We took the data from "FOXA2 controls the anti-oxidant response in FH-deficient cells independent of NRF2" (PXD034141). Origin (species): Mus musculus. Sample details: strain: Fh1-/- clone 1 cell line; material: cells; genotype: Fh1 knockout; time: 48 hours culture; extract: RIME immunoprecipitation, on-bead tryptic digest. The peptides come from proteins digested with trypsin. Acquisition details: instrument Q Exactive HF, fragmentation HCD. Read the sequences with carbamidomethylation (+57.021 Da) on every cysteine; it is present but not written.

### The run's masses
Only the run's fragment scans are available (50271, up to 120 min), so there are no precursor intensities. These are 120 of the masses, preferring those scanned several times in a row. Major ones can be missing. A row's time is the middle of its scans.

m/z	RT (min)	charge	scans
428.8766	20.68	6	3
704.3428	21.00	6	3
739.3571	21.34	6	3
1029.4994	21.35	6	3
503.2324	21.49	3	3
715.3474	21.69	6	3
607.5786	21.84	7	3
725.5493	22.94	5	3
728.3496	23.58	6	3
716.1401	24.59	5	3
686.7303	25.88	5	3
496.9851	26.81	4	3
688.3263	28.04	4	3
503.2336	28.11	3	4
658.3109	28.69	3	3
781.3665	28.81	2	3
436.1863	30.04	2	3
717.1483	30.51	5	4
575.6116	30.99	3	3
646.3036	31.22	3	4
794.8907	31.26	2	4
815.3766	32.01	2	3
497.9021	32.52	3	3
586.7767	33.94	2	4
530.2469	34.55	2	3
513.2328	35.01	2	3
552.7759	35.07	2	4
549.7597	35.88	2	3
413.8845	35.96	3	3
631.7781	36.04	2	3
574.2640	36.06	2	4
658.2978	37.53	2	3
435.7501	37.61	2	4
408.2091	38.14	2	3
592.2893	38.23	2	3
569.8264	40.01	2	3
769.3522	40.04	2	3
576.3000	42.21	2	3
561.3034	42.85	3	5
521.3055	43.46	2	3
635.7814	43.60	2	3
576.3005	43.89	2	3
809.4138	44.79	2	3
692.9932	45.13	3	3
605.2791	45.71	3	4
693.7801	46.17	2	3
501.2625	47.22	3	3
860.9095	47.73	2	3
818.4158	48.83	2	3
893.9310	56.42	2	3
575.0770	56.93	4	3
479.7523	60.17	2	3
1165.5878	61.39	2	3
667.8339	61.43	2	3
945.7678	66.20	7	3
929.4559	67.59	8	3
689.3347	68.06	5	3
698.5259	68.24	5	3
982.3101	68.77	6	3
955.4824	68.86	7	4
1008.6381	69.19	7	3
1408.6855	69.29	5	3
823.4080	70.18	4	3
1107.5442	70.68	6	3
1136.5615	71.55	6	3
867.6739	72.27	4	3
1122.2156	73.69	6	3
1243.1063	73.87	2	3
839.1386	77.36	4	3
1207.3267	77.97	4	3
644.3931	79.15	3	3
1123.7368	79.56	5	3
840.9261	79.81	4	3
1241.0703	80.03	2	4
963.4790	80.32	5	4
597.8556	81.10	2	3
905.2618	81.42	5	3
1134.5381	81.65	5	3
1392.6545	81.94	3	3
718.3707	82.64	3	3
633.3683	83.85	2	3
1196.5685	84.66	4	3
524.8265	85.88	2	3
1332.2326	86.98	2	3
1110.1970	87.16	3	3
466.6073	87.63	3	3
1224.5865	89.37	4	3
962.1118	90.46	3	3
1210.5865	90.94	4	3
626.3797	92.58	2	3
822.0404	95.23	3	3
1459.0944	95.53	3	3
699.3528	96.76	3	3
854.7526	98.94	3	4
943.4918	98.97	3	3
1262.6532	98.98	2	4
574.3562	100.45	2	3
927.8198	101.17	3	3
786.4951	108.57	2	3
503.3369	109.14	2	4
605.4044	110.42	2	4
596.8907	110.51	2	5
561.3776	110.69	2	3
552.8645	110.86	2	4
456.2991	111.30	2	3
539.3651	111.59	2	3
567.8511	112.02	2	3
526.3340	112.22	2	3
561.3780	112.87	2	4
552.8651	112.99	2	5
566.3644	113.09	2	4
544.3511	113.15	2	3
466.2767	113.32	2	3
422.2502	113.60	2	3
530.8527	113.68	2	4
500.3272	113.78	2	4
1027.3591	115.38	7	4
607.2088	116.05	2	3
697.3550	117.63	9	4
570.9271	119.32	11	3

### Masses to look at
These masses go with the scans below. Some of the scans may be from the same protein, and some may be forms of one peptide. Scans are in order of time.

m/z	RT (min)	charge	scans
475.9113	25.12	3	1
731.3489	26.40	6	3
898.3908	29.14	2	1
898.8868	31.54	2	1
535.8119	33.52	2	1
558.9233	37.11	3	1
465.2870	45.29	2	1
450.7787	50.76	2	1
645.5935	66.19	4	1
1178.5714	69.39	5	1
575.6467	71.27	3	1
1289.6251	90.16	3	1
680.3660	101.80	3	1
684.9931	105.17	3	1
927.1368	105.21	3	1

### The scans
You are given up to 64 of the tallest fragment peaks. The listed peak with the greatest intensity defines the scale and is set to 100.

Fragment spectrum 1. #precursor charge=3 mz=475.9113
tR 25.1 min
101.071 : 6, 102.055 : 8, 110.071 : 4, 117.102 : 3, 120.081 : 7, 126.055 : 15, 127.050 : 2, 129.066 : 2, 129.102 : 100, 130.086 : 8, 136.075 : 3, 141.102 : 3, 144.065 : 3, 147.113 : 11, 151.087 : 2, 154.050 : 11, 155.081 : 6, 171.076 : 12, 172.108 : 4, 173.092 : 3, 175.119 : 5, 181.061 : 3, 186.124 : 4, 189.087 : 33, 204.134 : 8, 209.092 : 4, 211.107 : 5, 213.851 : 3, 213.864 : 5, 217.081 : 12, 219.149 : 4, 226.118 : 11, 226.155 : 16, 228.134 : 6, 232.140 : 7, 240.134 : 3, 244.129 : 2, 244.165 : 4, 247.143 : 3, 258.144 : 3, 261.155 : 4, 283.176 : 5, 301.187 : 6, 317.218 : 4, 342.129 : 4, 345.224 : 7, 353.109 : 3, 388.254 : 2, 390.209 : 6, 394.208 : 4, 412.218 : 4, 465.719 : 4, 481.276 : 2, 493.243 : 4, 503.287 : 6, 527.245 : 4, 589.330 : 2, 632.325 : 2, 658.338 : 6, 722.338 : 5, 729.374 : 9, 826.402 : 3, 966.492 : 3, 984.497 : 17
Assignments:
- y1 +K, 147.113
- y3 +LQ, 388.254
- y4 +D, 503.287
- y5 +E, 632.325
- y6 +P, 729.374
- y9 +PGT, 984.497
- b2 +SE, 217.081
- y1-H2O, 129.102
- y1-NH3, 130.086
- y2-NH3, 258.144
- y9-H2O, 966.492
- a2, 189.087
- KPG internal, 283.176
- PED internal, 342.129
- PKPGT internal, 481.276
- imm(Q), 101.071
- imm(E), 102.055
Putative peptide: SEPKPGTPEDLQK
Confidence in the match: very strong
From: Protein CMSS1 (Cmss1, Q9CZT6)

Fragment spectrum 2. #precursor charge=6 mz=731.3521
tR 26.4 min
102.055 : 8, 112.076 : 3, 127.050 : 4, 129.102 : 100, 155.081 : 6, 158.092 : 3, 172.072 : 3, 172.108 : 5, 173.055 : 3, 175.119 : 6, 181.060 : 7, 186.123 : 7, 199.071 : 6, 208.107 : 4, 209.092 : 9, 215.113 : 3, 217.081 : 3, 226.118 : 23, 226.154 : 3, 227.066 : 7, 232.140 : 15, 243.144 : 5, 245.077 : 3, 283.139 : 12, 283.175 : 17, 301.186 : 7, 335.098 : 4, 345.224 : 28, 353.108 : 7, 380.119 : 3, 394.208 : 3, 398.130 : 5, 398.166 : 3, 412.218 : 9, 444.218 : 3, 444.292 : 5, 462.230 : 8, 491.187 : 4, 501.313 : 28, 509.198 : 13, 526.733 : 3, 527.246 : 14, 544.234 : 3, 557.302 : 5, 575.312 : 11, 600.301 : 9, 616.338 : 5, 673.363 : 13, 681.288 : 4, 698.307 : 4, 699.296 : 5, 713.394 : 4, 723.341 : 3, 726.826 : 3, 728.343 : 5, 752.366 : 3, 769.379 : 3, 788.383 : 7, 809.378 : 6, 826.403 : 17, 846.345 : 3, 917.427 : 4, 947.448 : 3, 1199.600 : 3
Assignments:
- y1 +R, 175.119
- y2 +G, 232.140
- y3 +L, 345.224
- y1-NH3, 158.092
- y2-NH3, 215.113
- imm(E), 102.055
Putative peptide: FFPVAFVCCWGPGKGSSDTECRLLAGVPTTCSACLFLGR at M+2
Confidence in the match: weak
Runners-up: WNSNCQFFIRDLEQEVLCITVFERDQFSPDDFLGR at M+2 (very weak)
Another sequence also explains some of the peaks.

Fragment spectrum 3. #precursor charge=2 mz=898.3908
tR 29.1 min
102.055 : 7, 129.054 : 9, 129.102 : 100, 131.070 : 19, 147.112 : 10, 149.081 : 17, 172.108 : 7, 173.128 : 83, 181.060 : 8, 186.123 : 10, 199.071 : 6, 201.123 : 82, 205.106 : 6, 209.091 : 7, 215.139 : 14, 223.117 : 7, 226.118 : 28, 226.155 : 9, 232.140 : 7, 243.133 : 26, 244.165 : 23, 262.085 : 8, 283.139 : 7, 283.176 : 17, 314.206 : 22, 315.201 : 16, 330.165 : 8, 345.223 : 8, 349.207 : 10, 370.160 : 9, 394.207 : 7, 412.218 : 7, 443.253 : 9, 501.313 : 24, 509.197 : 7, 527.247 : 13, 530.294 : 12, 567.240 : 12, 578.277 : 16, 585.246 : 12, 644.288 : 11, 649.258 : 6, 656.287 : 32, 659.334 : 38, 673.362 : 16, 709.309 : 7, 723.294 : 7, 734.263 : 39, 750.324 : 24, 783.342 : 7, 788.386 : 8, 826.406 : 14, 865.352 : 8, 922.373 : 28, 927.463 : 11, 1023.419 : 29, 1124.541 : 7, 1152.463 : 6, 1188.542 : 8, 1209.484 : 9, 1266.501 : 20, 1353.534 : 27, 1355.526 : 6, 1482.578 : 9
Assignments:
- y1 +K, 147.112
- y3 +TT, 349.207
- y5 +ND, 578.277
- y7 +GD, 750.324
- y8 +D, 865.352
- y9 +G, 922.373
- y10 +T, 1023.419
- y11 +E, 1152.463
- y12 +G, 1209.484
- y13 +G, 1266.501
- y14 +S, 1353.534
- y15 +E, 1482.578
- b2 +TV, 201.123
- b3 +L, 314.206
- b4 +E, 443.253
- y1-H2O, 129.102
- a2, 173.128
- LES internal, 330.165
- imm(E), 102.055
Putative peptide: TVLESGGETGDGDNDTTK
Confidence in the match: very strong
From: H/ACA ribonucleoprotein complex subunit DKC1 (Dkc1, Q9ESX5)

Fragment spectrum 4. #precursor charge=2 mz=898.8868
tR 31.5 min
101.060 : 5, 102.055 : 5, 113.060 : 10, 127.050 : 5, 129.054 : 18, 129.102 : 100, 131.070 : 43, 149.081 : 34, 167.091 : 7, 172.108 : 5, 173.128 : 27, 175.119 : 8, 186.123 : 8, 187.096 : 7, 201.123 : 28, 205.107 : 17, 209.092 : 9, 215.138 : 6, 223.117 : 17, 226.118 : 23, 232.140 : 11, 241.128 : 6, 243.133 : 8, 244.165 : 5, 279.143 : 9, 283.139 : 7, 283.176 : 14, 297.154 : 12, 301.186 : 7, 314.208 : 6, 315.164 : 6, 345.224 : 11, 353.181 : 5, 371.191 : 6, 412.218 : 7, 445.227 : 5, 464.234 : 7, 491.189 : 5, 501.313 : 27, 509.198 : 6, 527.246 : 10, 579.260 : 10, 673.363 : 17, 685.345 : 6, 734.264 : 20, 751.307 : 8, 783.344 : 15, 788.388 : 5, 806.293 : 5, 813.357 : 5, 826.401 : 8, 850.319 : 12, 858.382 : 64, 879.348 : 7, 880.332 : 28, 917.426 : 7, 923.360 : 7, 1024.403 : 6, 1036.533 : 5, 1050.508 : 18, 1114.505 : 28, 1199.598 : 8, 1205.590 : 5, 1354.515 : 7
Compared with scan 3, this peptide measures about 0.99 Da heavier. The peaks in common include that scan's b2 and b3. Shifted by that mass: that scan's y5 to 579.260, y7 to 751.307, y9 to 923.360, y10 to 1024.403, y14 to 1354.515.
Assignments:
- y4, 464.234
- y5 +N(deam), 579.260
- y7 +GD, 751.307
- y9 +GD, 923.360
- y10 +T, 1024.403
- y14, 1354.515
- b2 +TV, 201.123
- b3 +L, 314.208
- y1-H2O, 129.102
- a2, 173.128
- imm(E), 102.055
Putative peptide: TVLESGGETGDGDN(deam)DTTK
Confidence in the match: strong
From: H/ACA ribonucleoprotein complex subunit DKC1 (Dkc1, Q9ESX5)

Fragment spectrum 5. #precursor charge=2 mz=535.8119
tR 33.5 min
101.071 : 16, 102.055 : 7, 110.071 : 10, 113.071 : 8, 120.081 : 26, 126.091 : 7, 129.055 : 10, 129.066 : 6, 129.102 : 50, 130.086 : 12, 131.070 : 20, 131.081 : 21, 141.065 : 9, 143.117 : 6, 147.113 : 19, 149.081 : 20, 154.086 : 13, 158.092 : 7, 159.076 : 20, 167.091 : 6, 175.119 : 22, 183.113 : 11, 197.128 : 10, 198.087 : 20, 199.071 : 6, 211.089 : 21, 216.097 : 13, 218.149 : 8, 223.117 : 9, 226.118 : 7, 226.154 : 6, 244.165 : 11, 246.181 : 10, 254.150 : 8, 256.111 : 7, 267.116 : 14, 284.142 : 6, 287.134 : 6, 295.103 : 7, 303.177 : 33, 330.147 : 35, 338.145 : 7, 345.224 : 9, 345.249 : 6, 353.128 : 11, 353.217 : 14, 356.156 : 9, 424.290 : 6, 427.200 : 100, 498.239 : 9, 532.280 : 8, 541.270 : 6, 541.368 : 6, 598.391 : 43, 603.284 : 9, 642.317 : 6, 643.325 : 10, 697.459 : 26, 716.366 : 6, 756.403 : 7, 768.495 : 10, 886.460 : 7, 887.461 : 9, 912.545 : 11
Assignments:
- y1 +K, 147.113
- y2 +V, 246.181
- y3 +V, 345.249
- y5 +PV, 541.368
- y6 +G, 598.391
- y7 +V, 697.459
- y8 +A, 768.495
- y10 +GS, 912.545
- b2 +GT, 159.076
- b3 +G, 216.097
- y1-H2O, 129.102
- y1-NH3, 130.086
- b2-H2O, 141.065
- b3-H2O, 198.087
- b5-H2O, 356.156
- a2, 131.081
- VGP internal, 254.150
- VGPV internal, 353.217
Putative peptide: GTGSAVGPVVVK
Confidence in the match: very strong
From: Fos-related antigen 2 (Fosl2, P47930)

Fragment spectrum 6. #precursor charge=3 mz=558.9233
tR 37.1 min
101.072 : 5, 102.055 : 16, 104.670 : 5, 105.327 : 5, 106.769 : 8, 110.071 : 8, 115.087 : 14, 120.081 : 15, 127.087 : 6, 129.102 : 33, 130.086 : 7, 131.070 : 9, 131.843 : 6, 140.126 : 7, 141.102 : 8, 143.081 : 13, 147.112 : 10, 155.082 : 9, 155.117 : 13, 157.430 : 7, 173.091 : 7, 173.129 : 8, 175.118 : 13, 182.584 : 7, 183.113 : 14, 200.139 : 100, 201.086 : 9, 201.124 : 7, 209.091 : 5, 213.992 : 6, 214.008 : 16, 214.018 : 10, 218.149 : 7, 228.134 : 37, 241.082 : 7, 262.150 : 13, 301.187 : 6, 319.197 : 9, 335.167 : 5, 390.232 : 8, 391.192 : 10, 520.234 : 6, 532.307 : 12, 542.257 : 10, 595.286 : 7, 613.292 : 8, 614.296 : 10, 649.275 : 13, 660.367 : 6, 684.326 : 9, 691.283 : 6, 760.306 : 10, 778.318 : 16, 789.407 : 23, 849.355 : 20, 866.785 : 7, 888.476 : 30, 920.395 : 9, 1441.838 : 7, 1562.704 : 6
Assignments:
- y1 +R, 175.118
- y2 +S, 262.150
- y3 +E, 391.192
- y4 +E, 520.234
- y5 +E, 649.275
- y6 +E, 778.318
- y7 +A, 849.355
- y8 +A, 920.395
- b2 +AA, 143.081
- b7, 542.257
- b8 +A, 613.292
- b9 +A, 684.326
- y6-H2O, 760.306
- b8-H2O, 595.286
- a2, 115.087
- imm(E), 102.055
Putative peptide: AAPSAGSAAAAAEEEESR
Confidence in the match: very strong
From: U3 small nucleolar RNA-associated protein 18 homolog (Utp18, Q5SSI6)

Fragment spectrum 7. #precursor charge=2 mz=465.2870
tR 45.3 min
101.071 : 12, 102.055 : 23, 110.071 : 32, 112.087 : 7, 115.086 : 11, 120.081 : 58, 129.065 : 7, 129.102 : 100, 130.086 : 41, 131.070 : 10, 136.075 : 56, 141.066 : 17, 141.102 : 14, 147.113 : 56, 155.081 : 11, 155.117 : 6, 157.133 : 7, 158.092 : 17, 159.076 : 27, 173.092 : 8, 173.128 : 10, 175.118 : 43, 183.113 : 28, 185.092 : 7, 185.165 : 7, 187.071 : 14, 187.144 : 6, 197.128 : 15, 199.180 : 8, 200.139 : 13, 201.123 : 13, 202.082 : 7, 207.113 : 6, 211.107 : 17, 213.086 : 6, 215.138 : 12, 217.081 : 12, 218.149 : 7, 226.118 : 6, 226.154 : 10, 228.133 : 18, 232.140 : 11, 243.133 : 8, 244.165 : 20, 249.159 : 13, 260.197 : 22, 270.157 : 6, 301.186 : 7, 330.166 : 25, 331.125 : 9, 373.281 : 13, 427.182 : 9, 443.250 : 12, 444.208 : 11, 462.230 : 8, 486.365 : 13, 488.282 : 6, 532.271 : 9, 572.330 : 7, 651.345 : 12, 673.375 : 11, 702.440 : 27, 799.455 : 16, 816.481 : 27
Assignments:
- y1 +K, 147.113
- y2 +L, 260.197
- y3 +L, 373.281
- y4 +L, 486.365
- y6 +SE, 702.440
- y7 +N, 816.481
- b2 +LN, 228.133
- b4 +SE, 444.208
- y1-H2O, 129.102
- y1-NH3, 130.086
- y7-NH3, 799.455
- b2-NH3, 211.107
- b4-NH3, 427.182
- a2, 200.139
- SEL internal, 330.166
- NSE internal, 331.125
- SELL internal, 443.250
- imm(E), 102.055
Putative peptide: LNSELLLK
Confidence in the match: very strong
From: Centrosomal protein of 135 kDa (Cep135, Q6P5D4)

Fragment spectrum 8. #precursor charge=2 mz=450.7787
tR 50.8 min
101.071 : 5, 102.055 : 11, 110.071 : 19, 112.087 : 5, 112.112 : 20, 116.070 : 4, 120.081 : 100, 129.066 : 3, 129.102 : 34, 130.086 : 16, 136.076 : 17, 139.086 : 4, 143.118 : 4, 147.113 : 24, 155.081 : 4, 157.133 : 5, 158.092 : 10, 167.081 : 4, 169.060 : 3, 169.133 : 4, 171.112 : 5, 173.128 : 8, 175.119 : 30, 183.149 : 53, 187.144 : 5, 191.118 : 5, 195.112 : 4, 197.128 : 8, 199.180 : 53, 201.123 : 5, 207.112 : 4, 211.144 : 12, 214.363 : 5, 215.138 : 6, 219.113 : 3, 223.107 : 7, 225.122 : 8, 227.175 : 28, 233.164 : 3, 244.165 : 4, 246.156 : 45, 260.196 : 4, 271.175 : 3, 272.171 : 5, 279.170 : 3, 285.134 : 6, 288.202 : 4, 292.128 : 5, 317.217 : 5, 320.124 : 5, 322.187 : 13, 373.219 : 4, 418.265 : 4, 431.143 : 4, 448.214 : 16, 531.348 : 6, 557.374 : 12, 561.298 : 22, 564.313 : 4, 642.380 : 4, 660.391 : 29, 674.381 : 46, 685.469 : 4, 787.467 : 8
Assignments:
- y1 +R, 175.119
- y2 +A, 246.156
- y5 +DSI, 561.298
- y6 +L, 674.381
- y7 +L, 787.467
- b2 +LL, 227.175
- y1-NH3, 158.092
- a2, 199.180
- imm(R-NH3), 112.087
Putative peptide: LLLDSIAR
Confidence in the match: strong
From: F-actin-capping protein subunit beta (Capzb, F6YHZ8)

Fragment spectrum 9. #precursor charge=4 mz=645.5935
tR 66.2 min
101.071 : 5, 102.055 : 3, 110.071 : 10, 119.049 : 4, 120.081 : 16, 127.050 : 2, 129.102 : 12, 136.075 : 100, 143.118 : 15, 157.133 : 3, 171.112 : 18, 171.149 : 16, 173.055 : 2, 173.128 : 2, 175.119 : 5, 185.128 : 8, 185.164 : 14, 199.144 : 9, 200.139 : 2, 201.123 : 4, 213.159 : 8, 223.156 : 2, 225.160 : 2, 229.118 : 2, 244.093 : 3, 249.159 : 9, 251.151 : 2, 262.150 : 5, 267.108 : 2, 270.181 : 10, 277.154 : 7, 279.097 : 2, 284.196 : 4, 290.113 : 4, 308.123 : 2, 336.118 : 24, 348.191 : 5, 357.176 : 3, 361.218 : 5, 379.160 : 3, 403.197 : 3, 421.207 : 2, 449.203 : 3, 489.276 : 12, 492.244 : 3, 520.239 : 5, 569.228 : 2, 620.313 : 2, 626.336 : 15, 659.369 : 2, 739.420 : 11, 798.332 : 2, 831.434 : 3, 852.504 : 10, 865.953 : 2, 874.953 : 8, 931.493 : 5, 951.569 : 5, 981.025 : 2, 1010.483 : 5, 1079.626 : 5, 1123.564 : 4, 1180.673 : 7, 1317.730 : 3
Assignments:
- y1 +R, 175.119
- y2 +S, 262.150
- y3 +V, 361.218
- y4 +Q, 489.276
- y5 +H, 626.336
- y6 +L, 739.420
- y7 +L, 852.504
- y8 +V, 951.569
- y9 +Q, 1079.626
- y10 +T, 1180.673
- y11 +H, 1317.730
- y11 2+, 659.369
- y14 2+ +SQE, 831.434
- y15 2+ +S, 874.953
- y16 2+ +L, 931.493
- y17 2+ +V, 981.025
- b2 +GD, 173.055
- b3 +Y, 336.118
- b4 +L, 449.203
- b5 +A, 520.239
- y15-H2O 2+, 865.953
- a3, 308.123
- a4, 421.207
- a5, 492.244
- AV-CO internal, 143.118
- LA-CO internal, 157.133
- AV internal, 171.112
- VV-CO internal, 171.149
- LS-CO internal, 173.128
- LA internal, 185.128
- VL-CO internal, 185.164
- VV internal, 199.144
- LS internal, 201.123
- VL internal, 213.159
- LH-CO internal, 223.156
- YL-CO internal, 249.159
- LH internal, 251.151
- EH internal, 267.108
- AVV internal, 270.181
- YL internal, 277.154
- DY internal, 279.097
- LAV internal, 284.196
- YLA internal, 348.191
- imm(Q), 101.071
- imm(E), 102.055
- imm(H), 110.071
- imm(Y), 136.075
Putative peptide: GDYLAVVLSSQEHTQVLLHQVSR
Confidence in the match: very strong
From: Ribosome biogenesis protein BOP1 (Bop1, P97452)

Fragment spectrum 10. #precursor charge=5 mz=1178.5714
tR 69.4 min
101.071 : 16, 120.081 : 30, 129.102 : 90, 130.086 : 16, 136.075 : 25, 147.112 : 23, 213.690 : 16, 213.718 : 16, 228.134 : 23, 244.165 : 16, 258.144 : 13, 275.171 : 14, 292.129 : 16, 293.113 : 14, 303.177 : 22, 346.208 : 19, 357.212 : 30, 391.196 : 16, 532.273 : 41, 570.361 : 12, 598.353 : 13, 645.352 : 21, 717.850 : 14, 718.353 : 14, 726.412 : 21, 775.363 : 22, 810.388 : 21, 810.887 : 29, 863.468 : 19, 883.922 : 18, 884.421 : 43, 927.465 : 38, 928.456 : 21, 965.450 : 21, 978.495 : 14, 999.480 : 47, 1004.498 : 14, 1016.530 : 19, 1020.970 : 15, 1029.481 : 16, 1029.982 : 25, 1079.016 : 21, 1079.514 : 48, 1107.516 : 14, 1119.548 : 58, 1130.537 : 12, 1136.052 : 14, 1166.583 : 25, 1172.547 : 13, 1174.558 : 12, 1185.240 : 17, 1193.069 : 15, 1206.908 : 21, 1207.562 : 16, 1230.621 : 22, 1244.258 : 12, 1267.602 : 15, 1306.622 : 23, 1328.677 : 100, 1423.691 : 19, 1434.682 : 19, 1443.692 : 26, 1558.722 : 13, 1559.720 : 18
Assignments: nothing assigned
Putative peptide: no confident match

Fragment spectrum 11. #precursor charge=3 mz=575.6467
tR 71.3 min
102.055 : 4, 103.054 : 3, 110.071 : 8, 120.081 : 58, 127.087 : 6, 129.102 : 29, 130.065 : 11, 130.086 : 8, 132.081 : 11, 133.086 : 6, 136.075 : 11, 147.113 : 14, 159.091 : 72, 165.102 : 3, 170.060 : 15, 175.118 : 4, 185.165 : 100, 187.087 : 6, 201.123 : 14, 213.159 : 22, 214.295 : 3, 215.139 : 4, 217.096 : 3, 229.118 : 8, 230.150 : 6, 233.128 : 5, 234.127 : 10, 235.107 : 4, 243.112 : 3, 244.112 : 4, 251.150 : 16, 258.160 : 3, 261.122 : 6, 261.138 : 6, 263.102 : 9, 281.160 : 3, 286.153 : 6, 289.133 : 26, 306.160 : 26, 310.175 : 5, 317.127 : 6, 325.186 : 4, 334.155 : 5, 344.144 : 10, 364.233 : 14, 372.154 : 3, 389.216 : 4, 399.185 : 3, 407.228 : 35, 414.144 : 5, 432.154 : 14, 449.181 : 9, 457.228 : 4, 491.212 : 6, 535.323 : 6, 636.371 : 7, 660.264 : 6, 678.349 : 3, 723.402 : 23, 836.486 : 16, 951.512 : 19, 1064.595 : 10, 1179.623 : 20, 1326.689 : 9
Assignments:
- y1 +K, 147.113
- y2 +Y, 310.175
- y3 +P, 407.228
- y4 +K, 535.323
- y5 +T, 636.371
- y6 +S, 723.402
- y7 +L, 836.486
- y8 +D, 951.512
- y9 +L, 1064.595
- y10 +D, 1179.623
- y11 +F, 1326.689
- b2 +LV, 213.159
- y1-H2O, 129.102
- y1-NH3, 130.086
- y3-H2O, 389.216
- a2, 185.165
- LS internal, 201.123
- DL internal, 229.118
- TK internal, 230.150
- PY-CO internal, 233.128
- FD-CO internal, 235.107
- VW-CO internal, 258.160
- PY internal, 261.122
- FD internal, 263.102
- VW internal, 286.153
- WF-CO internal, 306.160
- WF internal, 334.155
- DLD internal, 344.144
- WFD internal, 449.181
- DLDL internal, 457.228
- FDLD internal, 491.212
- imm(F), 120.081
- imm(Y), 136.075
- imm(W), 159.091
Putative peptide: LVWFDLDLSTKPYK
Confidence in the match: very strong
From: Ribosome biogenesis protein BOP1 (Bop1, P97452)

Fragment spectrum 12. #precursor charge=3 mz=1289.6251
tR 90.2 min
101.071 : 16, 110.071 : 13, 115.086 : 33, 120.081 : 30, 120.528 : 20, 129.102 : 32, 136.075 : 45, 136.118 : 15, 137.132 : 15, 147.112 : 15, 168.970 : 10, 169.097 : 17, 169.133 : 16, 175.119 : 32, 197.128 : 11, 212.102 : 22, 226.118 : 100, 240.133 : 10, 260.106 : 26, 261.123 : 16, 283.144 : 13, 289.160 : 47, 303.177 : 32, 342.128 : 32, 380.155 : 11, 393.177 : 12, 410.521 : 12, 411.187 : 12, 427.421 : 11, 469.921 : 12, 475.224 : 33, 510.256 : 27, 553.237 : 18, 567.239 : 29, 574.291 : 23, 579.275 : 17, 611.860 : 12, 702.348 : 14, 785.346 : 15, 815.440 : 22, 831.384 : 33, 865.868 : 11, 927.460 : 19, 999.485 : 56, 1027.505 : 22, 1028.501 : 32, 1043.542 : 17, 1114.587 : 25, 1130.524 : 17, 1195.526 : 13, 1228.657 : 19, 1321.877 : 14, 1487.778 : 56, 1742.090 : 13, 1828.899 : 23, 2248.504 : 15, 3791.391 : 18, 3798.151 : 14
Assignments:
- y1 +R, 175.119
- y2 +N, 289.160
- y4 +AD, 475.224
- y5 +V, 574.291
- y6 +Q, 702.348
- y7 +L, 815.440
- y9 +DL, 1043.542
- y10 +A, 1114.587
- y13 +PYI, 1487.778
- y16 +PED, 1828.899
- y18 2+ +PQ, 1027.505
- b2 +MQ, 260.106
- b7, 785.346
- b11, 1195.526
- DEP internal, 342.128
- PPSE internal, 411.187
- PPSEV internal, 510.256
- PQPED internal, 567.239
- PAPPSE internal, 579.275
- imm(Q), 101.071
- imm(Y), 136.075
Putative peptide: MQIDEPAPPSEVSAYPVPQPEDPYIADLLQVADNR at M+2
Confidence in the match: strong
From: Centrosomal protein of 135 kDa (Cep135, Q6P5D4)

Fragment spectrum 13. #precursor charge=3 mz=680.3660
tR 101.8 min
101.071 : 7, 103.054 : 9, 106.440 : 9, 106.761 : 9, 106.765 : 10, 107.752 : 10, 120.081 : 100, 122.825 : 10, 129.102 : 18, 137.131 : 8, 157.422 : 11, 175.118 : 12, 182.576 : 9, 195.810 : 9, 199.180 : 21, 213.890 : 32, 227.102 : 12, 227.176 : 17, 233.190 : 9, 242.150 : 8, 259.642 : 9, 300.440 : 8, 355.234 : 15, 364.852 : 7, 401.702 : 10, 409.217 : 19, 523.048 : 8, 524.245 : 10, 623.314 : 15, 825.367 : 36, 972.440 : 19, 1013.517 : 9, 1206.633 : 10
Assignments:
- y1 +R, 175.118
- y3 +FS, 409.217
- y4 +D, 524.245
- y5 +V, 623.314
- y7 +SD, 825.367
- y8 +F, 972.440
- b2 +LL, 227.176
- a2, 199.180
- PE internal, 227.102
- LQ internal, 242.150
- LLQ internal, 355.234
- imm(Q), 101.071
- imm(F), 120.081
Putative peptide: LLLQLFPELFSDVDFSR
Confidence in the match: strong
From: BEN domain-containing protein 3 (Bend3, Q6PAL0)

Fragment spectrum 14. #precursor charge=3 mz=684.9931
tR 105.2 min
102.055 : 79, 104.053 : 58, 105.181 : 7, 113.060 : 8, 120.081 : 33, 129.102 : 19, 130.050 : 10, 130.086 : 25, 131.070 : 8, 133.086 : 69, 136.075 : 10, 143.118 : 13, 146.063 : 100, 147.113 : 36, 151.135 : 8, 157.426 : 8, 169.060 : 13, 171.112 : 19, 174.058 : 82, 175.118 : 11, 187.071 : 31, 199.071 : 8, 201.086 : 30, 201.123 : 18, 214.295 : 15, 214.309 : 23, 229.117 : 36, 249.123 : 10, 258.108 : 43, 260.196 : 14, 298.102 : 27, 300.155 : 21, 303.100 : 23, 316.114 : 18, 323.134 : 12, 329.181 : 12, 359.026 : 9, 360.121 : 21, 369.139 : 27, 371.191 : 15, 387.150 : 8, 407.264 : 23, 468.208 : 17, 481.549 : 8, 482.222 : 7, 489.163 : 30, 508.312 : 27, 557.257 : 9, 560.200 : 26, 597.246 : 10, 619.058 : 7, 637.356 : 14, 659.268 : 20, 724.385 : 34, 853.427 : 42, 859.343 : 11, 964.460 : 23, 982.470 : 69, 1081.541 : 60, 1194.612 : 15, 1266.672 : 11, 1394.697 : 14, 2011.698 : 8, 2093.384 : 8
Assignments:
- y1 +K, 147.113
- y2 +I, 260.196
- y3 +F, 407.264
- y4 +T, 508.312
- y5 +E, 637.356
- y6 +S, 724.385
- y7 +E, 853.427
- y8 +E, 982.470
- y9 +V, 1081.541
- y10 +I, 1194.612
- y12 +EA, 1394.697
- b1 +(ac)-M, 174.058
- b2 +E, 303.100
- b3 +G, 360.121
- b4 +E, 489.163
- b5 +A, 560.200
- b6 +V, 659.268
- b8 +EA, 859.343
- y1-H2O, 129.102
- y1-NH3, 130.086
- y8-H2O, 964.460
- a1, 146.063
- AV-CO internal, 143.118
- EG-H2O internal, 169.060
- AV internal, 171.112
- EG internal, 187.071
- EA internal, 201.086
- VE-CO internal, 201.123
- VE internal, 229.117
- TF internal, 249.123
- GEA internal, 258.108
- EGE-H2O internal, 298.102
- EAV internal, 300.155
- EGE internal, 316.114
- AVEA internal, 371.191
- EGEA internal, 387.150
- imm(E), 102.055
- imm(M), 104.053
- imm(F), 120.081
Putative peptide: (ac)-MEGEAVEAIVEESETFIK
Confidence in the match: very strong
From: Transcriptional repressor CTCF (Ctcf, Q61164)

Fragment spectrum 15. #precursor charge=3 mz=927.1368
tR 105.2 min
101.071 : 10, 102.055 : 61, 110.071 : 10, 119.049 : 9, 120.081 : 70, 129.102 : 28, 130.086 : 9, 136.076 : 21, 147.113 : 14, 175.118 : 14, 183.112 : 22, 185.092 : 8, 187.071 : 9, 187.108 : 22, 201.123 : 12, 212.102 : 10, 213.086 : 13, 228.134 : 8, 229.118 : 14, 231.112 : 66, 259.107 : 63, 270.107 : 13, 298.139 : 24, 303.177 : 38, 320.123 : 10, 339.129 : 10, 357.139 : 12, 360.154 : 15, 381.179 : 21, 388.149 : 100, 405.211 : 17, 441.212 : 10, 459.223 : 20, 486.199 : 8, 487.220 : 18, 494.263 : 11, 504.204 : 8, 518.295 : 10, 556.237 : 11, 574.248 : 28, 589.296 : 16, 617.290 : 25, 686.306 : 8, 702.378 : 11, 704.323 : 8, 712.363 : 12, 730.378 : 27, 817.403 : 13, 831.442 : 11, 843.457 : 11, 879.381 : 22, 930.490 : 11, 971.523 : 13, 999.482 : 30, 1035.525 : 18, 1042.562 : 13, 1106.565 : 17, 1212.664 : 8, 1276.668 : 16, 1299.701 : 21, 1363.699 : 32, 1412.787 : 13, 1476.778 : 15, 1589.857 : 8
Assignments:
- y1 +K, 147.113
- y3 +SM(ox), 381.179
- y4 +L, 494.263
- y7 +SHL, 831.442
- y9 +GF, 1035.525
- y10 +A, 1106.565
- y12 +GI, 1276.668
- y13 +S, 1363.699
- y14 +I, 1476.778
- y15 +L, 1589.857
- b2 +(pyro)-QF, 259.107
- b3 +E, 388.149
- b4 +V, 487.220
- b5 +S, 574.248
- y1-H2O, 129.102
- y1-NH3, 130.086
- y9-CH4SO, 971.523
- y10-CH4SO, 1042.562
- y12-CH4SO, 1212.664
- y13-CH4SO, 1299.701
- y14-CH4SO, 1412.787
- y14-NH3 2+, 730.378
- y16-NH3 2+, 843.457
- b5-H2O, 556.237
- a2, 231.112
- a3, 360.154
- a4, 459.223
- IS-H2O internal, 183.112
- SP internal, 185.092
- VS internal, 187.108
- IS internal, 201.123
- PD internal, 213.086
- EV internal, 229.118
- PDG internal, 270.107
- SPDG internal, 357.139
- GSFL internal, 405.211
- PDGSF internal, 504.204
- PDGSFL internal, 617.290
- imm(Q), 101.071
- imm(E), 102.055
- imm(H), 110.071
- imm(F), 120.081
Putative peptide: (pyro)-QFEVSPDGSFLLISGIAGFSHLLSM(ox)K
Confidence in the match: very strong
From: U3 small nucleolar RNA-associated protein 18 homolog (Utp18, Q5SSI6)

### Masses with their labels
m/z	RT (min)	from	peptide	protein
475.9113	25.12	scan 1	SEPKPGTPEDLQK	Cmss1
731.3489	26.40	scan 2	FFPVAFVCCWGPGKGSSDTECRLLAGVPTTCSACLFLGR at M+2 (only a guess)	-
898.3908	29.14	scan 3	TVLESGGETGDGDNDTTK	Dkc1
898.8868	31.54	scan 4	TVLESGGETGDGDN(deam)DTTK	Dkc1
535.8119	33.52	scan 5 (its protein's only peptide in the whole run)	GTGSAVGPVVVK	Fosl2 (rests on one peptide)
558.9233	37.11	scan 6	AAPSAGSAAAAAEEEESR	Utp18
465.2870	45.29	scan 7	LNSELLLK	Cep135
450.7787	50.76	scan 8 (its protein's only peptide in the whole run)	LLLDSIAR	Capzb (rests on one peptide)
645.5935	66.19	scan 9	GDYLAVVLSSQEHTQVLLHQVSR	Bop1
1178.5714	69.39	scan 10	unknown	-
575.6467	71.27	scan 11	LVWFDLDLSTKPYK	Bop1
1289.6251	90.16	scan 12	MQIDEPAPPSEVSAYPVPQPEDPYIADLLQVADNR at M+2	Cep135
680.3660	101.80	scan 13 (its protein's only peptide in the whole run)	LLLQLFPELFSDVDFSR	Bend3 (rests on one peptide)
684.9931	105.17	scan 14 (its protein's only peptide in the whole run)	(ac)-MEGEAVEAIVEESETFIK	Ctcf (rests on one peptide)
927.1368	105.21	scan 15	(pyro)-QFEVSPDGSFLLISGIAGFSHLLSM(ox)K	Utp18

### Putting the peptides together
- Scans 6 and 15: 2 peptides of U3 small nucleolar RNA-associated protein 18 homolog (Utp18, Q5SSI6). These scans cover residues 48-65 and 342-367 of its 552 residues.
- Scans 7 and 12: 2 peptides of Centrosomal protein of 135 kDa (Cep135, Q6P5D4). These scans cover residues 171-205 and 382-389 of its 1140 residues.
- Scans 9 and 11: 2 peptides of Ribosome biogenesis protein BOP1 (Bop1, P97452). These scans cover residues 532-554 and 630-643 of its 732 residues.